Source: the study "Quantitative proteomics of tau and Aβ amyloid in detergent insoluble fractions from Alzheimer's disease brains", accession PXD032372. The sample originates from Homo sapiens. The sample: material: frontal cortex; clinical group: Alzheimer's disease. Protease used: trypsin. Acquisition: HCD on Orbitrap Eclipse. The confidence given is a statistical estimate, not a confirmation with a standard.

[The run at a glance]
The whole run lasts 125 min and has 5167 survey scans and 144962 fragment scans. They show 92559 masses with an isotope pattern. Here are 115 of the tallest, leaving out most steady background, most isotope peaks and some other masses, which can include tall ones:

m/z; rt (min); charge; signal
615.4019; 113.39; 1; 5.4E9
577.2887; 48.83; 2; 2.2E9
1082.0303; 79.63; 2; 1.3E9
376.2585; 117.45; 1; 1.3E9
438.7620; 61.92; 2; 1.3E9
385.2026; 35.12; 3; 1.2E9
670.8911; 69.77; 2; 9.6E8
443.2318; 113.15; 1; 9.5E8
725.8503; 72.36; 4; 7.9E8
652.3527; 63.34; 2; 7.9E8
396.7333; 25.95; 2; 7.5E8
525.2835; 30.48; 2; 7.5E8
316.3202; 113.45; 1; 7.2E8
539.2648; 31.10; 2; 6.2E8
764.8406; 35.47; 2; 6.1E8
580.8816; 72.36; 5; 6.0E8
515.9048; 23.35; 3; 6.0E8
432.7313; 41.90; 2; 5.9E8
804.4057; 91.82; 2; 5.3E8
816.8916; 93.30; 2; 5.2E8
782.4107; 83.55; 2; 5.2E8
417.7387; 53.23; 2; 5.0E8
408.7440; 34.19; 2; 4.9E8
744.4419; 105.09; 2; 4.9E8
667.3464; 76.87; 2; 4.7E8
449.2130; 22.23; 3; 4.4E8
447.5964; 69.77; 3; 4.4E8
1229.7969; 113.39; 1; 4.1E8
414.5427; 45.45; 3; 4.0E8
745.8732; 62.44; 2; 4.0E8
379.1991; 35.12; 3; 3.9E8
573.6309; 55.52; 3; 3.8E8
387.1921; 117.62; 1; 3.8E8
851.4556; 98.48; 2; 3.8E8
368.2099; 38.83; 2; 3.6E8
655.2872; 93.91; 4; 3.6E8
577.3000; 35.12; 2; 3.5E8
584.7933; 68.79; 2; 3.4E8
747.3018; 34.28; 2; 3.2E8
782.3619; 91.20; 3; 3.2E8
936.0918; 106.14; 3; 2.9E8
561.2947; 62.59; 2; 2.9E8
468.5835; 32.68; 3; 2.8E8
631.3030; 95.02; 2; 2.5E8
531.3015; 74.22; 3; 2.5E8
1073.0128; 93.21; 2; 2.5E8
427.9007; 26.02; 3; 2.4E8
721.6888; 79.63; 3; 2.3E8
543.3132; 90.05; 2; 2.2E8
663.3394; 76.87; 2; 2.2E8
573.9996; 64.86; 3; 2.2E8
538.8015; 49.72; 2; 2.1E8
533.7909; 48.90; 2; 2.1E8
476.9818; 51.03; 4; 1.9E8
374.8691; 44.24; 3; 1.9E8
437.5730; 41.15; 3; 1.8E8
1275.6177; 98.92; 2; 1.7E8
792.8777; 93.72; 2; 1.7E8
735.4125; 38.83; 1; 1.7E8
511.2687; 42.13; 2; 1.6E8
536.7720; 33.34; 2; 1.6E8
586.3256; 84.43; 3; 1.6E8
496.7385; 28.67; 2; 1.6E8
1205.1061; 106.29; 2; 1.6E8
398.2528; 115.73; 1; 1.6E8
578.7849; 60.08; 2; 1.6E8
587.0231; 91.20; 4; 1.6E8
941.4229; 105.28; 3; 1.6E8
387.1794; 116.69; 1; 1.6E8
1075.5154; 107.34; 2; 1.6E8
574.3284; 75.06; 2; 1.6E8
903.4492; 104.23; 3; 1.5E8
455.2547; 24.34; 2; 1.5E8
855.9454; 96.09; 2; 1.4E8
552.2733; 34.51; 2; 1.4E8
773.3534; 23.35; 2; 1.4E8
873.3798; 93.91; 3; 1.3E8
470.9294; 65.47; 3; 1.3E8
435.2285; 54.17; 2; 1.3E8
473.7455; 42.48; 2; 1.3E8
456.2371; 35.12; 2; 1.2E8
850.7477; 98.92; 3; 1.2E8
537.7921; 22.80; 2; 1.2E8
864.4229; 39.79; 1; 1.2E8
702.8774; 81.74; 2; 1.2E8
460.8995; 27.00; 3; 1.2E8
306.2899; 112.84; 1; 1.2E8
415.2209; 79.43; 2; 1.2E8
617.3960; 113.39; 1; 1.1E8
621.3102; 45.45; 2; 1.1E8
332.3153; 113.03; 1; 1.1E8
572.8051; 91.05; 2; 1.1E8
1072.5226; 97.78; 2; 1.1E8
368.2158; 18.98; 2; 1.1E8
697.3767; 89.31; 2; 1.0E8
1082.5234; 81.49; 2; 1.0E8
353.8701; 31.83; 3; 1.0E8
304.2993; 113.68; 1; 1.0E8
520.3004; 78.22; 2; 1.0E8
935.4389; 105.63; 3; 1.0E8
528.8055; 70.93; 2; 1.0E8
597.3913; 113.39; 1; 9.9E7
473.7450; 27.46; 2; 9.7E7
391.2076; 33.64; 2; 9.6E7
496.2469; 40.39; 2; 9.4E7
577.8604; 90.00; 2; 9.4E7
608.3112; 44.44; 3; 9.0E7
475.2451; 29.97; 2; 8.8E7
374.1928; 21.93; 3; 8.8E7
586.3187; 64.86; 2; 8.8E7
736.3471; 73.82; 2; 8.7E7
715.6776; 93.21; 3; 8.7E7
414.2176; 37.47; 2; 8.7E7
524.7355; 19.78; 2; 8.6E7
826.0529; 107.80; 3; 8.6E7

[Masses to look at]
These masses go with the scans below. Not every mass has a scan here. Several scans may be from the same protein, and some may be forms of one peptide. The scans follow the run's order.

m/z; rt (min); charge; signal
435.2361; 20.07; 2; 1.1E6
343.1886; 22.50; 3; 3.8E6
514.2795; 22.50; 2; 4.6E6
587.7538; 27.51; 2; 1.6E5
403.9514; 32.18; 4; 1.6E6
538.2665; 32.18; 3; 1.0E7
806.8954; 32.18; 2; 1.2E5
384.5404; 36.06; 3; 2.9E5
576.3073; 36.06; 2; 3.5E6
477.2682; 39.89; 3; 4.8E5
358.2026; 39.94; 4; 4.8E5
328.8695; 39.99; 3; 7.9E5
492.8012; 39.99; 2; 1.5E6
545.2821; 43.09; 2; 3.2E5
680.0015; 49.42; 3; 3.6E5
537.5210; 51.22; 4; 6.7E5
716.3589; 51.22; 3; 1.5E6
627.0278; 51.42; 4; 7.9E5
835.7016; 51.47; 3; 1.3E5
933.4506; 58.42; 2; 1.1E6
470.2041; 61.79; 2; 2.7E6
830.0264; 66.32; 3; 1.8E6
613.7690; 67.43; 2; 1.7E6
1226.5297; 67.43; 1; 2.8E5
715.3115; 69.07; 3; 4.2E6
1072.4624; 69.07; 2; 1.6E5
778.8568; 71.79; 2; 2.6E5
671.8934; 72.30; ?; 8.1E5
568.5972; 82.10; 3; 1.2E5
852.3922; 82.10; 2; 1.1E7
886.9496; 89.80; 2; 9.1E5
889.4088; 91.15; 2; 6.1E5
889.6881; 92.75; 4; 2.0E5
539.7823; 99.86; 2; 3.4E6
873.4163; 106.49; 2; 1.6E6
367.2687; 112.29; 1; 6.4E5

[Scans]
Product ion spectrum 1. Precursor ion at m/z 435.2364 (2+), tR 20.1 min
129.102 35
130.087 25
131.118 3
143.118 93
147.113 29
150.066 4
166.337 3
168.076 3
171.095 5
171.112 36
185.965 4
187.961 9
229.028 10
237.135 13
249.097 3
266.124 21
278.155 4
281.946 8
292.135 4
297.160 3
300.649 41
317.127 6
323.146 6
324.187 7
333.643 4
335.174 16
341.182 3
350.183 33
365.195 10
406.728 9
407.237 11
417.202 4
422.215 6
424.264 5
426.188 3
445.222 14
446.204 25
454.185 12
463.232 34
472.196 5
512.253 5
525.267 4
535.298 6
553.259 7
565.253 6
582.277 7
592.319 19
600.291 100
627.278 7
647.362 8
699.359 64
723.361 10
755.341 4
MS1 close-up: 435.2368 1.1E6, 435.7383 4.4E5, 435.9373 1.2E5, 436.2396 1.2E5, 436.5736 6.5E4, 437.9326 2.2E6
What each peak is: 600.291 -> y5, 143.118 -> a2, 699.359 -> y6, 300.649 -> y5++, 171.112 -> b2, 129.102 -> y1-H2O, 463.232 -> y4, 350.183 -> y6++, 147.113 -> y1, 130.087 -> y1-NH3, 446.204 -> y4-NH3, 266.124 -> int HQ, 592.319 -> b6, 335.174 -> y3, 445.222 -> y4-H2O, 237.135 -> int VH, 454.185 -> int HQGM, 407.237 -> b4, 723.361 -> b7, 365.195 -> int VHQ, 406.728 -> y7++, 317.127 -> int QGM, 323.146 -> int HQG, 422.215 -> int VHQG, 535.298 -> b5, 278.155 -> y2, 292.135 -> y5-NH3++
Assignment: GLVHQGMK
Posterior probability: 99%
Close rivals: -

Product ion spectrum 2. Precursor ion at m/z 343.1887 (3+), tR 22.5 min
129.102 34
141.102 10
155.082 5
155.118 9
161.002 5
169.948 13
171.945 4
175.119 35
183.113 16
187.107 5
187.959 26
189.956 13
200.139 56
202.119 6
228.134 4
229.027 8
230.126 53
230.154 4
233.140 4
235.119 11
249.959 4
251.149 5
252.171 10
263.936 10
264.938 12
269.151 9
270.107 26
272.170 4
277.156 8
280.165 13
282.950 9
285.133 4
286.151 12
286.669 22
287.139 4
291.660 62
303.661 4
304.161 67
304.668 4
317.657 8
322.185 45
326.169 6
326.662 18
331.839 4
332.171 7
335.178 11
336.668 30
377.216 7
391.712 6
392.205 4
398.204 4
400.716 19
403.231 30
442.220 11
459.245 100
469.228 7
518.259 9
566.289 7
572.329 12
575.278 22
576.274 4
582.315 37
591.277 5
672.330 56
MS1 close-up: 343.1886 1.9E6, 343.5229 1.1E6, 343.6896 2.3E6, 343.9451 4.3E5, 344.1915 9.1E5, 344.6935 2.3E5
What each peak is: 304.161 -> y2, 672.330 -> y6, 200.139 -> a2, 175.119 -> y1, 336.668 -> y6++, 403.231 -> y3, 270.107 -> int PGD, 575.278 -> y5, 400.716 -> y7++, 286.151 -> y2-H2O, 518.259 -> y4, 391.712 -> y7-H2O++, 202.119 -> y3++, 392.205 -> y7-NH3++, 398.204 -> int KPGD, 228.134 -> b2
Assignment: NLKPGDVER
Posterior probability: 99%
Close rivals: -

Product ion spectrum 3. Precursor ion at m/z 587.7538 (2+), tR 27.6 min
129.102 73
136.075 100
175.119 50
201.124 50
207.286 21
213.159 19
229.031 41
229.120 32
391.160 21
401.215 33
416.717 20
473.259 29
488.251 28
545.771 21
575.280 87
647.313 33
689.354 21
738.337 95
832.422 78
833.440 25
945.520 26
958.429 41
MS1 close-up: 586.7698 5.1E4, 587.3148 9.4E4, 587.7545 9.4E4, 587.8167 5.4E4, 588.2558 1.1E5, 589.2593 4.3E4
What each peak is: 136.075 -> immonium Y, 738.337 -> y6, 575.280 -> y5, 175.119 -> y1, 958.429 -> y8, 401.215 -> y3, 488.251 -> y4
Assignment: ESGYYSSPER
Posterior probability: 99%
Close rivals: -

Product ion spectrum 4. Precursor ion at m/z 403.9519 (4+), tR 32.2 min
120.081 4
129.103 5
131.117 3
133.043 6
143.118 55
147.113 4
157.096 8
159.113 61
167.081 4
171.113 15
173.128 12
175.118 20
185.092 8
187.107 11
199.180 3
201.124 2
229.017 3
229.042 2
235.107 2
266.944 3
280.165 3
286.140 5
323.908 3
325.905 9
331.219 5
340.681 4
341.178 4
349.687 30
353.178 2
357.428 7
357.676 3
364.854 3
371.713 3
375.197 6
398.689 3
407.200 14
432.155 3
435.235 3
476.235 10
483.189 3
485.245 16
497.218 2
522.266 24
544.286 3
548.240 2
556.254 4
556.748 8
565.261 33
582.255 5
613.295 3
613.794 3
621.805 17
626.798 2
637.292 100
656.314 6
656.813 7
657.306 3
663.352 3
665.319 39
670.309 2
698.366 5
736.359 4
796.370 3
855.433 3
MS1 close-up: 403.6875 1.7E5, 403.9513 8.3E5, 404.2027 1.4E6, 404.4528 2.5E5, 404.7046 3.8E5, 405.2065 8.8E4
What each peak is: 159.113 -> a2, 665.319 -> y11++, 565.261 -> y9++, 349.687 -> y5++, 175.118 -> y1, 621.805 -> y10++, 485.245 -> y8++, 407.200 -> y6++, 173.128 -> int SL-CO, 187.107 -> b2, 476.235 -> y12+++, 157.096 -> int GV, 556.748 -> y9-NH3++, 185.092 -> int PS, 656.813 -> y11-H2O++ 13C, 357.428 -> y12++++, 656.314 -> y11-H2O++, 133.043 -> immonium C(cam), 129.103 -> int GV-CO, 331.219 -> y2, 698.366 -> y5, 340.681 -> y5-H2O++, 556.254 -> y9-H2O++, 167.081 -> int PS-H2O, 796.370 -> y6-NH3, 398.689 -> y6-NH3++, 357.676 -> y12++++ 13C, 613.794 -> y10-NH3++ 13C, 544.286 -> y4-NH3, 613.295 -> y10-NH3++, 432.155 -> int C[Carbamidomethyl]GVD, 201.124 -> int SL, 353.178 -> b4-H2O
Assignment: SVPSLC[Carbamidomethyl]GVDHTERR
Posterior probability: 99%
Close rivals: -

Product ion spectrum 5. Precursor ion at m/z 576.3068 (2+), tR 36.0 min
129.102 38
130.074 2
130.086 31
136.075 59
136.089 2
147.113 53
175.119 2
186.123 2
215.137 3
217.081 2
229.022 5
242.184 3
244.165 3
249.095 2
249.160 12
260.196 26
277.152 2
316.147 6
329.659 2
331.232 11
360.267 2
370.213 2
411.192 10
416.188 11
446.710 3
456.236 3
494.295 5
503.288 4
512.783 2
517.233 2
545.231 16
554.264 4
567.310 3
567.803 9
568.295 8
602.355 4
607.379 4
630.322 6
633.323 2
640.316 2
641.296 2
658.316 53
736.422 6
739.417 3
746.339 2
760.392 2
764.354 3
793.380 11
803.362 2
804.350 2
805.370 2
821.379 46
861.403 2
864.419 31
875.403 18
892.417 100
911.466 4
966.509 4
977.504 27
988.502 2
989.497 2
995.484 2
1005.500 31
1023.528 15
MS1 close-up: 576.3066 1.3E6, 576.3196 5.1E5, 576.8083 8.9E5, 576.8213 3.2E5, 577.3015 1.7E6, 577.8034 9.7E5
What each peak is: 892.417 -> b8, 136.075 -> immonium Y, 658.316 -> b6, 147.113 -> y1, 821.379 -> b7, 129.102 -> y1-H2O, 130.086 -> y1-NH3, 864.419 -> a8, 1005.500 -> b9, 977.504 -> y9-H2O, 260.196 -> y2, 545.231 -> b5, 249.160 -> int LY-CO, 793.380 -> a7, 331.232 -> y3, 416.188 -> b4, 411.192 -> b7++, 630.322 -> a6, 736.422 -> y6, 494.295 -> y4, 607.379 -> y5, 242.184 -> y2-H2O, 446.710 -> b8++, 641.296 -> b6-NH3, 517.233 -> a5, 277.152 -> int LY, 803.362 -> b7-H2O, 804.350 -> b7-NH3, 329.659 -> b6++
Assignment: RGSDELYAIK
Posterior probability: 99%
Close rivals: -

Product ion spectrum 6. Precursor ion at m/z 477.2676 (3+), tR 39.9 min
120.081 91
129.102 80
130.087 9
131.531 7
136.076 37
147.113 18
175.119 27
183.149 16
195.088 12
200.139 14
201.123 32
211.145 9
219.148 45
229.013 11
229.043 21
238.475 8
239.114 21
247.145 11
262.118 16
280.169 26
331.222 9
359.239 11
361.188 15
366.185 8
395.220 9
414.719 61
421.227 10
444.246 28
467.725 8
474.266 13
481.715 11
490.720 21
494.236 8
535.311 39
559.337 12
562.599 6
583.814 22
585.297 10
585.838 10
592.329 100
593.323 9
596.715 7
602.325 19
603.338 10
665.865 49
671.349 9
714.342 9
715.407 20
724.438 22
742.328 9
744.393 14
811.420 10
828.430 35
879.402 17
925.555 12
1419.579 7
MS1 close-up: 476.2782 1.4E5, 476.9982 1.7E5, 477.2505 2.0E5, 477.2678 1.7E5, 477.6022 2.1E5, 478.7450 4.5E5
What each peak is: 592.329 -> y10++, 120.081 -> immonium F, 414.719 -> y7++, 665.865 -> y11++, 219.148 -> a2, 535.311 -> y9++, 828.430 -> y7, 444.246 -> y11+++, 175.119 -> y1, 280.169 -> y4++, 583.814 -> y10-NH3++, 262.118 -> int FN, 361.188 -> b3, 474.266 -> b4, 559.337 -> y4, 247.145 -> b2, 331.222 -> y2
Assignment: VFNLKPGDVERR
Posterior probability: 99%
Close rivals: -

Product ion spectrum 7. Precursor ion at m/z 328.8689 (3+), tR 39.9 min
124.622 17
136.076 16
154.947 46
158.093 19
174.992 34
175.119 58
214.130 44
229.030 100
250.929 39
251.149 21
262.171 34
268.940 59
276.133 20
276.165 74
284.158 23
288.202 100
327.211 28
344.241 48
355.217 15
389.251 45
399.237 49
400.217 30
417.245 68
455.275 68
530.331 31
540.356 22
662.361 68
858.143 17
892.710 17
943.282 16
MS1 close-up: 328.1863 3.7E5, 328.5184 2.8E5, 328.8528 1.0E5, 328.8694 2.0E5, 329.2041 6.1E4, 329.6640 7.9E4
What each peak is: 288.202 -> y2, 276.165 -> b5-NH3++, 455.275 -> b4, 417.245 -> y3, 175.119 -> y1, 399.237 -> y3-H2O, 214.130 -> b2, 530.331 -> y4, 400.217 -> y3-NH3, 327.211 -> b3, 158.093 -> y1-NH3
Assignment: GRLQLEIR
Posterior probability: 99%
Close rivals: -

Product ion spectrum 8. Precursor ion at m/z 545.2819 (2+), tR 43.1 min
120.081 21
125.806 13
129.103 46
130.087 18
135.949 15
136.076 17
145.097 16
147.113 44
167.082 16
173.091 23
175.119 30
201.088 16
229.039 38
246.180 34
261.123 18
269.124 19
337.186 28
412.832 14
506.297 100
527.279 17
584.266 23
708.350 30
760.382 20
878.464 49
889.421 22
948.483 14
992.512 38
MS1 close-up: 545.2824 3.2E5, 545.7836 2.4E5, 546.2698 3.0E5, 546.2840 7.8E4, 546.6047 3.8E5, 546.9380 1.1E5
What each peak is: 506.297 -> y4, 878.464 -> y8, 129.103 -> y1-H2O, 147.113 -> y1, 992.512 -> y9, 246.180 -> y2, 708.350 -> y6, 584.266 -> b6, 269.124 -> b3, 130.087 -> y1-NH3, 261.123 -> int PY, 136.076 -> immonium Y
Assignment: PNGLSDPYVK
Posterior probability: 99%
Close rivals: -

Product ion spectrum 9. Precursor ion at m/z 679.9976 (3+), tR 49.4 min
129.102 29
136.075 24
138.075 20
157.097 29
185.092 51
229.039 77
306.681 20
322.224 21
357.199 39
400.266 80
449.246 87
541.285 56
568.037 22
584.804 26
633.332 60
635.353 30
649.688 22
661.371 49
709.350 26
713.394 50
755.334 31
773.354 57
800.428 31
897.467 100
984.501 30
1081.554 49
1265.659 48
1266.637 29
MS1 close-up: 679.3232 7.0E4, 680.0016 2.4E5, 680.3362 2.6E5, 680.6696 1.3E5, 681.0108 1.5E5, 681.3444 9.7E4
What each peak is: 897.467 -> y8, 449.246 -> y8++, 400.266 -> y3, 633.332 -> y12++, 773.354 -> b8, 541.285 -> y10++, 185.092 -> int PS, 713.394 -> y6, 1081.554 -> y10, 1265.659 -> y12, 357.199 -> y6++, 755.334 -> b8-H2O, 800.428 -> y7, 984.501 -> y9, 157.097 -> int PS-CO, 584.804 -> y11++, 709.350 -> b8-CH4SO
Assignment: M[Oxidation]GPSSSPIPSPSPSPTDPKR
Posterior probability: 90%
Close rivals: -

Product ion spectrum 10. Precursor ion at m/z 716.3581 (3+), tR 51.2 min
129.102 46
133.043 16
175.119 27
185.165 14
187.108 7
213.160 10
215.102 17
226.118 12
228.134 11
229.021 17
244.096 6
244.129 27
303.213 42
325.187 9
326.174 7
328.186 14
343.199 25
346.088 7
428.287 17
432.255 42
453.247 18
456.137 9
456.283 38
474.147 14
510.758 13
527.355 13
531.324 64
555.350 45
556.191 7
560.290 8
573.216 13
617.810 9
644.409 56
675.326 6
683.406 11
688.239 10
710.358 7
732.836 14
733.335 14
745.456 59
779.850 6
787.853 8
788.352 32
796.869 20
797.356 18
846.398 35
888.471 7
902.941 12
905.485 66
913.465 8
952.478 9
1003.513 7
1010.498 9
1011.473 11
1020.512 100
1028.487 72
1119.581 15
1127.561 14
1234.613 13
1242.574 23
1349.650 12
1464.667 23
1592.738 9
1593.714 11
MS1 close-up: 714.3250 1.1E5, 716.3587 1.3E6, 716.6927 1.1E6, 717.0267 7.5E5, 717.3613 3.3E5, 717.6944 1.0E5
What each peak is: 1020.512 -> y8, 1028.487 -> b9, 905.485 -> y7, 531.324 -> y4, 745.456 -> y6, 644.409 -> y5, 555.350 -> b5, 303.213 -> y2, 432.255 -> y3, 456.283 -> b4, 846.398 -> y14++, 788.352 -> y13-NH3++, 175.119 -> y1, 244.129 -> b2, 343.199 -> b3, 1242.574 -> b11, 1464.667 -> y12, 796.869 -> y13++, 453.247 -> y7++, 428.287 -> a4, 215.102 -> int DV, 133.043 -> immonium C(cam), 1119.581 -> y9, 733.335 -> y12++ 13C, 1127.561 -> b10, 732.836 -> y12++, 185.165 -> int VI-CO, 474.147 -> int QDDD, 328.186 -> int DVI, 510.758 -> y8++, 1234.613 -> y10, 527.355 -> a5, 1349.650 -> y11, 226.118 -> b2-H2O, 902.941 -> y15++, 1011.473 -> b9-NH3, 228.134 -> int VQ, 683.406 -> b6, 213.160 -> int VI, 1592.738 -> y13, 325.187 -> b3-H2O, 617.810 -> y10++, 952.478 -> y16++, 560.290 -> y9++, 913.465 -> b8, 787.853 -> y13-H2O++, 346.088 -> int DDD, 187.108 -> int DV-CO, 888.471 -> y7-NH3, 710.358 -> parent-H2O+++, 326.174 -> b3-NH3, 675.326 -> y11++
Assignment: KDVIVQDDDVDC[Carbamidomethyl]TLVEKR
Posterior probability: 99%
Close rivals: -

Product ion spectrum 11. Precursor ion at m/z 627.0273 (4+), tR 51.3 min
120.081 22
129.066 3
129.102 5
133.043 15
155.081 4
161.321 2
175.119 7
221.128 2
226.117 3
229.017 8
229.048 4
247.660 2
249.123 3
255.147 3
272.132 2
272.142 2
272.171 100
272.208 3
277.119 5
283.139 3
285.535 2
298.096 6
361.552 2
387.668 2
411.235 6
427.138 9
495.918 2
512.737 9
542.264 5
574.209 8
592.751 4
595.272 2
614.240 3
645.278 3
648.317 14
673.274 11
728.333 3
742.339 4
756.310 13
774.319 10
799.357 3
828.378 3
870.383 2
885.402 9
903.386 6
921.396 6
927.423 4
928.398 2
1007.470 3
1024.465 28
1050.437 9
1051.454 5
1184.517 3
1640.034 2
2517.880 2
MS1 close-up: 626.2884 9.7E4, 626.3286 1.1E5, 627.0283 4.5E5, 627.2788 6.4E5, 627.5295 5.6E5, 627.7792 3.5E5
What each peak is: 272.171 -> y2, 120.081 -> immonium F, 133.043 -> a1, 648.317 -> y13++, 756.310 -> b6-H2O, 673.274 -> b5, 774.319 -> b6, 885.402 -> y8, 1050.437 -> b8, 427.138 -> b3, 574.209 -> b4, 175.119 -> y1, 411.235 -> int KGPQ, 921.396 -> b7, 903.386 -> b7-H2O, 298.096 -> b2, 1051.454 -> b19-NH3++, 277.119 -> int EF, 155.081 -> int PG, 283.139 -> int GPQ, 129.066 -> int GA, 255.147 -> y2-NH3, 728.333 -> y14++, 828.378 -> y7, 645.278 -> a5, 249.123 -> int TF, 226.117 -> int PQ, 221.128 -> int TF-CO, 387.668 -> b6++
Assignment: C[Carbamidomethyl]HEFVTFEC[Carbamidomethyl]PGAGKGPQTDDPR
Posterior probability: 99%
Close rivals: -

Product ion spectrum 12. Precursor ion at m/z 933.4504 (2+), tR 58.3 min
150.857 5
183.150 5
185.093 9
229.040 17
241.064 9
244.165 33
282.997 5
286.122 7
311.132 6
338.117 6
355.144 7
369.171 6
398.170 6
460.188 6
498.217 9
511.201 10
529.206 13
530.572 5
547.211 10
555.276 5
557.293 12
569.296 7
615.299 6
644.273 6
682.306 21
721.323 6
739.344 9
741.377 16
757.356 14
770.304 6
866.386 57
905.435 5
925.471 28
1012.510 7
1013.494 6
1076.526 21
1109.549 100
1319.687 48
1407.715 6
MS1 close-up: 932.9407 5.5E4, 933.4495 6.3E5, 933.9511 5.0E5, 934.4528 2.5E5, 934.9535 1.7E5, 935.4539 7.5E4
What each peak is: 1109.549 -> y11, 1319.687 -> y13, 244.165 -> y2, 925.471 -> y9, 741.377 -> y7, 757.356 -> b8, 529.206 -> b6-H2O, 557.293 -> y5, 547.211 -> b6, 739.344 -> b8-H2O, 185.093 -> int PS, 498.217 -> int PSPTD, 355.144 -> b4-H2O, 1012.510 -> y10, 286.122 -> b3, 569.296 -> int PSSSPI, 460.188 -> b5, 644.273 -> b7, 555.276 -> y11++
Assignment: MGPSSSPIPSPSPSPTDPK
Posterior probability: 99%
Close rivals: -

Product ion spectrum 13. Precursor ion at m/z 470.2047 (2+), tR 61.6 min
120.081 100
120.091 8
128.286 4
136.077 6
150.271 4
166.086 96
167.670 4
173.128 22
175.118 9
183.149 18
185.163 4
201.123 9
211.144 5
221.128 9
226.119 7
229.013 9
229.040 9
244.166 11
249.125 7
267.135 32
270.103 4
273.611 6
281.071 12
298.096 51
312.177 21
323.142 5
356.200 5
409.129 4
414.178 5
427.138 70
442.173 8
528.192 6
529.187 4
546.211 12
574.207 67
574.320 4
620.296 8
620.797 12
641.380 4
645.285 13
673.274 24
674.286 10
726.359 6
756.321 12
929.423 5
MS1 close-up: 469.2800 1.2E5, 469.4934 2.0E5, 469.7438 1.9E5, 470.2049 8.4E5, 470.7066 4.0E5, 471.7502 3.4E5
Against scan 11, this peptide measures about 1565.69 Da lighter. The peaks in common include scan 11's b2, b3, b4 and b5.
What each peak is: 120.081 -> immonium F, 166.086 -> y1, 427.138 -> b3, 574.207 -> b4, 298.096 -> b2, 267.135 -> y2, 673.274 -> b5, 173.128 -> int VT-CO, 645.285 -> a5, 546.211 -> a4, 201.123 -> int VT, 249.125 -> y2-H2O, 414.178 -> int HEF, 409.129 -> b3-H2O, 270.103 -> a2
Assignment: C[Carbamidomethyl]HEFVTF
Posterior probability: 98%
Close rivals: -

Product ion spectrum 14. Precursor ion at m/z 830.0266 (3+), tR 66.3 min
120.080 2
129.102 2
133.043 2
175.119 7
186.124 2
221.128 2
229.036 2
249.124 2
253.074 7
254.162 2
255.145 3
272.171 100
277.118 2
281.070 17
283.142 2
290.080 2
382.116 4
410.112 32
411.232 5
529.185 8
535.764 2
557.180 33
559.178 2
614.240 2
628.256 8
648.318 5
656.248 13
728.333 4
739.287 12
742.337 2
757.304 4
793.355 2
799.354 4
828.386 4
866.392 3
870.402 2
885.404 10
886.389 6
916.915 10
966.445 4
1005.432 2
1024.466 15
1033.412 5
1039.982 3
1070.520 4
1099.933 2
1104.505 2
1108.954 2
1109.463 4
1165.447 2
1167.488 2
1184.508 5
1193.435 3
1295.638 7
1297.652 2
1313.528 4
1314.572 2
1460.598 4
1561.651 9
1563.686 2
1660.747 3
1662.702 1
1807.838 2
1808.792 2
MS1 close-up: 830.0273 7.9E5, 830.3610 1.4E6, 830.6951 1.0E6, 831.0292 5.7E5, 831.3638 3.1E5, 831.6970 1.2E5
Relative to scan 11, this peptide measures about 17.02 Da lighter. The peaks in common include scan 11's y1, y2, y7, y8, y13++ and y14++. Moved by the same mass: that scan's b2 to 281.070, b3 to 410.112, b4 to 557.180, b5 to 656.248, b6 to 757.304.
What each peak is: 272.171 -> y2, 557.180 -> b4, 410.112 -> b3, 281.070 -> b2, 656.248 -> b5, 739.287 -> b6-H2O, 885.404 -> y8, 916.915 -> y17++, 529.185 -> a4, 628.256 -> a5, 1295.638 -> y13, 175.119 -> y1, 253.074 -> a2, 411.232 -> int KGPQ, 648.318 -> y13++, 1033.412 -> b8, 1070.520 -> y10, 728.333 -> y14++, 966.445 -> y18++, 1109.463 -> b20++ 13C, 382.116 -> a3, 828.386 -> y7, 757.304 -> b6, 1193.435 -> b9, 866.392 -> y16++, 1039.982 -> y19++, 255.145 -> y2-NH3, 1108.954 -> b20++, 1104.505 -> y20++, 133.043 -> immonium C(cam), 221.128 -> int TF-CO, 249.124 -> int TF, 120.080 -> immonium F, 277.118 -> int EF, 186.124 -> int GK, 535.764 -> y10++, 1165.447 -> a9, 254.162 -> y2-H2O, 283.142 -> int GPQ, 290.080 -> int EC[Carbamidomethyl]
Assignment: C[Pyro-carbamidomethyl]HEFVTFEC[Carbamidomethyl]PGAGKGPQTDDPR
Posterior probability: 75%
Close rivals: -

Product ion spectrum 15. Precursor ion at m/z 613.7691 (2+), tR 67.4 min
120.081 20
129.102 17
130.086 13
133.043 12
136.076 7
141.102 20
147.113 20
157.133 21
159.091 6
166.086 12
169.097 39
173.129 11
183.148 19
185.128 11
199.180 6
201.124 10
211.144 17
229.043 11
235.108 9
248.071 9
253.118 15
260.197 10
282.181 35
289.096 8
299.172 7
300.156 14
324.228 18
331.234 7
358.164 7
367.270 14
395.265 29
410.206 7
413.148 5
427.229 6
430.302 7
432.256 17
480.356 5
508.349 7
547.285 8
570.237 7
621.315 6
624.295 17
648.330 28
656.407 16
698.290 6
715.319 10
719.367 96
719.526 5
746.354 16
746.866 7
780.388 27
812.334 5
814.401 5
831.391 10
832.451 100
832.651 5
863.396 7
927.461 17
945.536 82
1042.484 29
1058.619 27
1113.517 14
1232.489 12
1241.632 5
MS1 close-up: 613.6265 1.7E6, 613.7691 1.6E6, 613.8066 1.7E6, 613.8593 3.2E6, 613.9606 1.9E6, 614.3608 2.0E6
What each peak is: 120.081 -> immonium F, 253.118 -> y2, 166.086 -> y1, 133.043 -> immonium C(cam), 715.319 -> b6, 235.108 -> y2-H2O, 410.206 -> b4-NH3, 570.237 -> b5-NH3, 299.172 -> b3, 427.229 -> b4, 698.290 -> b6-NH3, 413.148 -> y3
Assignment: QGLQC[Carbamidomethyl]QVC[Carbamidomethyl]SF
Posterior probability: 90%
Close rivals: -

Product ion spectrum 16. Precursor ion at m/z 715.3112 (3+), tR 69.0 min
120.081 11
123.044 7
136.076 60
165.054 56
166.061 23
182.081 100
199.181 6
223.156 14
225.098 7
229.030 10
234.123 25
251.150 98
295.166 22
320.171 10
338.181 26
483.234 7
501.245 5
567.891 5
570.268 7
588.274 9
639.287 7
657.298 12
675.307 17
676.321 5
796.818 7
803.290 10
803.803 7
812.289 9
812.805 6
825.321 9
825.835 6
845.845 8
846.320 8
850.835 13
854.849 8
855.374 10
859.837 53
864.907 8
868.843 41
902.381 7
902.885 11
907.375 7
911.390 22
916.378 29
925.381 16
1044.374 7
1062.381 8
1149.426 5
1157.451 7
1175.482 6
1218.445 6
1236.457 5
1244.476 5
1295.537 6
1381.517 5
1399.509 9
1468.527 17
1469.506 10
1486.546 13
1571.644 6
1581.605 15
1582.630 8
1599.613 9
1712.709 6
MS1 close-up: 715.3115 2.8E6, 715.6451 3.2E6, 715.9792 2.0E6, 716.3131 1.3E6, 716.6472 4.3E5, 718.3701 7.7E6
What each peak is: 182.081 -> y1, 251.150 -> b2, 136.076 -> immonium Y, 859.837 -> b15-H2O++, 868.843 -> b15++, 916.378 -> b16-H2O++, 338.181 -> b3, 295.166 -> y2, 675.307 -> b6, 925.381 -> b16++, 223.156 -> a2, 657.298 -> b6-H2O, 120.081 -> immonium F, 320.171 -> b3-H2O, 825.321 -> b14++, 588.274 -> b5, 570.268 -> b5-H2O, 225.098 -> int HS, 483.234 -> b4-H2O, 796.818 -> b13++, 1295.537 -> b11, 501.245 -> b4
Assignment: LHSYSSPTFC[Carbamidomethyl]DHC[Carbamidomethyl]GSLLY
Posterior probability: 99%
Close rivals: -

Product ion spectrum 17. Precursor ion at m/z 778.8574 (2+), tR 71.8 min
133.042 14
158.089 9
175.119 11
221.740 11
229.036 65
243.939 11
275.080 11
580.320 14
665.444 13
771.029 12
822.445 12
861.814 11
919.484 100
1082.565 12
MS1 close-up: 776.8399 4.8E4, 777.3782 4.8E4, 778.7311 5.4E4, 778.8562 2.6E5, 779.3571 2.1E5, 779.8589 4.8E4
What each peak is: 919.484 -> y7, 580.320 -> y4, 822.445 -> y6, 1082.565 -> y8, 175.119 -> y1
Assignment: EAC[Carbamidomethyl]NYPLELYER
Posterior probability: 90%
Close rivals: -

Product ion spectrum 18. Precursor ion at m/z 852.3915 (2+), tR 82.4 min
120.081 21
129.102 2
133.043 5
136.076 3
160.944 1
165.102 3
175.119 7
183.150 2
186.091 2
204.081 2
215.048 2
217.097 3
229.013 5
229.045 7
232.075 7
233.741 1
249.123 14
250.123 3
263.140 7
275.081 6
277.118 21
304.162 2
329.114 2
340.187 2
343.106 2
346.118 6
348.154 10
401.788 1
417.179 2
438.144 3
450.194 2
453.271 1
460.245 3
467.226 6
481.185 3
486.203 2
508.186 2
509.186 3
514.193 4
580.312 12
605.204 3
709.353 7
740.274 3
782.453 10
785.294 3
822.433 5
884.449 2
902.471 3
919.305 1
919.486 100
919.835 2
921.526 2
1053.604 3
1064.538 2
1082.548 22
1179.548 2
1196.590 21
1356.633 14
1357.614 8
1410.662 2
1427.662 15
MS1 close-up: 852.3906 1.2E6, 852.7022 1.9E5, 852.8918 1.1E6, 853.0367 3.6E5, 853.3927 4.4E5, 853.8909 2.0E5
Relative to scan 17, this peptide measures about 147.07 Da heavier. Shared peaks include that scan's y1, y4, y6, y7 and y8.
What each peak is: 919.486 -> y7, 1082.548 -> y8, 120.081 -> immonium F, 277.118 -> b2, 1196.590 -> y9, 1427.662 -> y11, 249.123 -> a2, 1356.633 -> y10, 580.312 -> y4, 348.154 -> b3, 175.119 -> y1, 232.075 -> int AC[Carbamidomethyl], 709.353 -> y5, 467.226 -> y3, 346.118 -> int AC[Carbamidomethyl]N, 275.081 -> int C[Carbamidomethyl]N, 133.043 -> immonium C(cam), 822.433 -> y6, 136.076 -> immonium Y, 438.144 -> int C[Carbamidomethyl]NY, 902.471 -> y7-NH3, 605.204 -> b5-NH3, 460.245 -> y7++, 785.294 -> b6, 340.187 -> int PLE, 508.186 -> b4, 304.162 -> y2, 204.081 -> int AC[Carbamidomethyl]-CO, 1064.538 -> y8-H2O, 450.194 -> y3-NH3, 453.271 -> int PLEL
Assignment: FEAC[Carbamidomethyl]NYPLELYER
Posterior probability: 99%
Close rivals: -

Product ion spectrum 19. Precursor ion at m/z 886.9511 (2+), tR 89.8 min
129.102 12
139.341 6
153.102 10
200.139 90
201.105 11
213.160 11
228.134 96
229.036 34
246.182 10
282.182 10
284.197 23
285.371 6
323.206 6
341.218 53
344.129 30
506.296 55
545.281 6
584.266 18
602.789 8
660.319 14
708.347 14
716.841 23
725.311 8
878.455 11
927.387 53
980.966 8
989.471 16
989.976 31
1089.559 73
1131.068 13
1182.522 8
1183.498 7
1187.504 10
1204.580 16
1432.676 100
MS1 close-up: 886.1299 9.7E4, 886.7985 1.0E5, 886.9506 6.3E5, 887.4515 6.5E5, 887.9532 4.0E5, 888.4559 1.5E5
Relative to scan 8, this peptide measures about 683.34 Da heavier. The peaks in common include that scan's y2, y4, y6 and y8.
What each peak is: 1432.676 -> y13, 228.134 -> b2, 200.139 -> a2, 1089.559 -> y10, 506.296 -> y4, 341.218 -> b3, 344.129 -> int PMD, 716.841 -> y13++, 584.266 -> int PNGLSD, 1204.580 -> y11, 708.347 -> y6, 129.102 -> y1-H2O, 878.455 -> y8, 246.182 -> y2, 602.789 -> y11++, 545.281 -> y10++, 323.206 -> b3-H2O
Assignment: NLIPMDPNGLSDPYVK
Posterior probability: 99%
Close rivals: -

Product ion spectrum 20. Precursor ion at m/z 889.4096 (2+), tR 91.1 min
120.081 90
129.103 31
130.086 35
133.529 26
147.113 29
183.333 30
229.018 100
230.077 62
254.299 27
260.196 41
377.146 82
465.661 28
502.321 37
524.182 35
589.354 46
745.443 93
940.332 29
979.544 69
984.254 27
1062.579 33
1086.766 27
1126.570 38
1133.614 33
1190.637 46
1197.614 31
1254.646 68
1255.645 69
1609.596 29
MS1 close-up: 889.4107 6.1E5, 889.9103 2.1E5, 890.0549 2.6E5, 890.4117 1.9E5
What each peak is: 745.443 -> y7, 120.081 -> immonium F, 377.146 -> b3, 1255.645 -> y12 13C, 979.544 -> y9, 1254.646 -> y12, 230.077 -> b2, 589.354 -> y5, 1190.637 -> y12-CH4SO, 260.196 -> y2, 1126.570 -> y10, 502.321 -> y4, 130.086 -> y1-NH3, 524.182 -> b4, 1133.614 -> y11-CH4SO, 1062.579 -> y10-CH4SO, 1197.614 -> y11, 129.103 -> y1-H2O, 147.113 -> y1
Assignment: NDFM[Oxidation]GAM[Oxidation]SFGVSELLK
Posterior probability: 99%
Close rivals: -

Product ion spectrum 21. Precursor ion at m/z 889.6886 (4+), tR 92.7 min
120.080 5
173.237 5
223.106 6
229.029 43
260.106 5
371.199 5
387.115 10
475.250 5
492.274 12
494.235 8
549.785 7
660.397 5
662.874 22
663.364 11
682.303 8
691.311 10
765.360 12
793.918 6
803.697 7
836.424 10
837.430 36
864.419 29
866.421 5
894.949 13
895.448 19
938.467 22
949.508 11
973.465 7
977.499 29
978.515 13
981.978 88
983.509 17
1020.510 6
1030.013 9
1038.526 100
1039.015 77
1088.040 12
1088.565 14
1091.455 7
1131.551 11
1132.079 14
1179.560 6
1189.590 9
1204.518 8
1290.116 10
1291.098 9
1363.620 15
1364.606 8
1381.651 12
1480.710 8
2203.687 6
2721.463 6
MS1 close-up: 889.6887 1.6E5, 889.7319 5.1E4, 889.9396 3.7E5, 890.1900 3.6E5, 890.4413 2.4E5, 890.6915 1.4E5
What each peak is: 1038.526 -> y18++, 981.978 -> y17++, 837.430 -> y14++, 864.419 -> b8, 977.499 -> b9, 662.874 -> y11++, 938.467 -> y16++, 895.448 -> y15++ 13C, 1363.620 -> b13-H2O, 894.949 -> y15++, 765.360 -> b7, 1088.040 -> y19++, 492.274 -> y8++, 1131.551 -> y20++, 949.508 -> a9, 1290.116 -> y23++, 691.311 -> b13++, 836.424 -> a8, 1030.013 -> y18-NH3++, 682.303 -> b13-H2O++, 1364.606 -> b13-NH3, 494.235 -> b4, 1480.710 -> b14, 973.465 -> y17-NH3++, 549.785 -> y9++, 793.918 -> y13++, 1179.560 -> b11, 223.106 -> a2, 120.080 -> immonium F
Assignment: SYSRPSSVISDDSVLSSDSFDLLDLQENRPAR
Posterior probability: 99%
Close rivals: -

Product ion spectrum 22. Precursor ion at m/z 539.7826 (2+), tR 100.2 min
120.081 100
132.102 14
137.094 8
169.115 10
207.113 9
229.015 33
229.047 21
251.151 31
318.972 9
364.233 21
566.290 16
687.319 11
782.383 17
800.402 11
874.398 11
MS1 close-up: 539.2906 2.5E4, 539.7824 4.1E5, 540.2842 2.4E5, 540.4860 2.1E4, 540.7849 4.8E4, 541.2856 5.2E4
What each peak is: 120.081 -> immonium F, 251.151 -> b2, 364.233 -> b3, 782.383 -> b7-H2O, 566.290 -> b5, 132.102 -> y1, 800.402 -> b7
Assignment: LHISDFSFL
Posterior probability: 99%
Close rivals: -

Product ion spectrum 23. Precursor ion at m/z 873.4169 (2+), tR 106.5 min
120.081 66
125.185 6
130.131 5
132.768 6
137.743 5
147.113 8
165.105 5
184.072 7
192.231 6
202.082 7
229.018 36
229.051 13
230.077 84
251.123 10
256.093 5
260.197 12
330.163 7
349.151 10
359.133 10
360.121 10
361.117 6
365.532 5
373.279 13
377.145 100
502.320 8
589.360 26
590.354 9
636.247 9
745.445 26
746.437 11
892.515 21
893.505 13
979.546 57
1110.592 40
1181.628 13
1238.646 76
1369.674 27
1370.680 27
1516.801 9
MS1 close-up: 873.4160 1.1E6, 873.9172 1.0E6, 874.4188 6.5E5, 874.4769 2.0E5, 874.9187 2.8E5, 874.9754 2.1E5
Compared with scan 20, this peptide measures about 31.99 Da lighter. The peaks in common include that scan's b2, b3, y1, y2, y4, y5, y7 and y9.
What each peak is: 377.145 -> b3, 230.077 -> b2, 1238.646 -> y12, 120.081 -> immonium F, 979.546 -> y9, 1110.592 -> y10, 1370.680 -> y13 13C, 1369.674 -> y13, 589.360 -> y5, 745.445 -> y7, 892.515 -> y8, 1181.628 -> y11, 373.279 -> y3, 260.197 -> y2, 349.151 -> a3, 360.121 -> b3-NH3, 359.133 -> b3-H2O, 636.247 -> b6, 147.113 -> y1, 502.320 -> y4, 202.082 -> a2, 330.163 -> int SEL
Assignment: NDFMGAMSFGVSELLK
Posterior probability: 99%
Close rivals: -

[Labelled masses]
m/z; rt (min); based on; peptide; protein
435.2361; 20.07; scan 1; GLVHQGMK; PRKCG
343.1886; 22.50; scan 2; NLKPGDVER; PRKCG
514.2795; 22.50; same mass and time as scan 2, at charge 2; NLKPGDVER; PRKCG
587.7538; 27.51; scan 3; ESGYYSSPER; NUAK1
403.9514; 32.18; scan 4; SVPSLC[Carbamidomethyl]GVDHTERR; PRKCG
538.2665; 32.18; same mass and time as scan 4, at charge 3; SVPSLC[Carbamidomethyl]GVDHTERR; PRKCG
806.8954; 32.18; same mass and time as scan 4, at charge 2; SVPSLC[Carbamidomethyl]GVDHTERR; PRKCG
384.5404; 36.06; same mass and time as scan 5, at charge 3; RGSDELYAIK; PRKCG
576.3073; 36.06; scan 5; RGSDELYAIK; PRKCG
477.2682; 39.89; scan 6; VFNLKPGDVERR; PRKCG
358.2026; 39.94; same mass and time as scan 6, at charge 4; VFNLKPGDVERR; PRKCG
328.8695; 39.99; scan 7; GRLQLEIR; PRKCG
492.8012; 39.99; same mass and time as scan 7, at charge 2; GRLQLEIR; PRKCG
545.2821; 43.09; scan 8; PNGLSDPYVK; PRKCG (or a close relative)
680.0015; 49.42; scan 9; M[Oxidation]GPSSSPIPSPSPSPTDPKR; PRKCG
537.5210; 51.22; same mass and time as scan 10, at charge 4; KDVIVQDDDVDC[Carbamidomethyl]TLVEKR; PRKCG
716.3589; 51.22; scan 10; KDVIVQDDDVDC[Carbamidomethyl]TLVEKR; PRKCG
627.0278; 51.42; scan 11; C[Carbamidomethyl]HEFVTFEC[Carbamidomethyl]PGAGKGPQTDDPR; PRKCG
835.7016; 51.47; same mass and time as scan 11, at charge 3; C[Carbamidomethyl]HEFVTFEC[Carbamidomethyl]PGAGKGPQTDDPR; PRKCG
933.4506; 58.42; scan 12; MGPSSSPIPSPSPSPTDPK; PRKCG
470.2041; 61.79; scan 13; C[Carbamidomethyl]HEFVTF; PRKCG (or a close relative)
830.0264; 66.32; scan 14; C[Pyro-carbamidomethyl]HEFVTFEC[Carbamidomethyl]PGAGKGPQTDDPR (uncertain); PRKCG, if the peptide is right
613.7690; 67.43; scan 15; QGLQC[Carbamidomethyl]QVC[Carbamidomethyl]SF; PRKCG
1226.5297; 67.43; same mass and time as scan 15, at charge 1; QGLQC[Carbamidomethyl]QVC[Carbamidomethyl]SF; PRKCG
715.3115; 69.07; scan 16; LHSYSSPTFC[Carbamidomethyl]DHC[Carbamidomethyl]GSLLY; PRKCG
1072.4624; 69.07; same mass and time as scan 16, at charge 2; LHSYSSPTFC[Carbamidomethyl]DHC[Carbamidomethyl]GSLLY; PRKCG
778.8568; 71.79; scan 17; EAC[Carbamidomethyl]NYPLELYER; PRKCG
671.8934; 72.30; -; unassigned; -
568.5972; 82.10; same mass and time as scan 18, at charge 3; FEAC[Carbamidomethyl]NYPLELYER; PRKCG
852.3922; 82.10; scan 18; FEAC[Carbamidomethyl]NYPLELYER; PRKCG
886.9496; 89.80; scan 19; NLIPMDPNGLSDPYVK; PRKCG (or a close relative)
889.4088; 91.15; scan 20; NDFM[Oxidation]GAM[Oxidation]SFGVSELLK; PRKCG
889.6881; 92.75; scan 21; SYSRPSSVISDDSVLSSDSFDLLDLQENRPAR; NUAK1
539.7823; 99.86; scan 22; LHISDFSFL; PRKCG
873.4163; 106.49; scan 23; NDFMGAMSFGVSELLK; PRKCG
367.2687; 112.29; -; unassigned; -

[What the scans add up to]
- Scans 1, 2, 4, 5, 6, 7, 8, 9, 10, 11, 12, 13, 15, 16, 17, 18, 19, 20, 22 and 23: 19 peptides of Protein kinase C gamma type (PRKCG, P05129). These scans cover residues 62-71, 77-98, 105-130, 145-166, 182-197, 228-239, 253-268, 302-314, 317-336, 346-354, 371-380 and 384-401 of its 697 residues. 3 of the peptides could also come from a close relative. Scan 14 may belong here too.
- Scans 3 and 21: 2 peptides of NUAK family SNF1-like kinase 1 (NUAK1, O60285). These scans cover residues 475-484 and 564-595 of its 661 residues.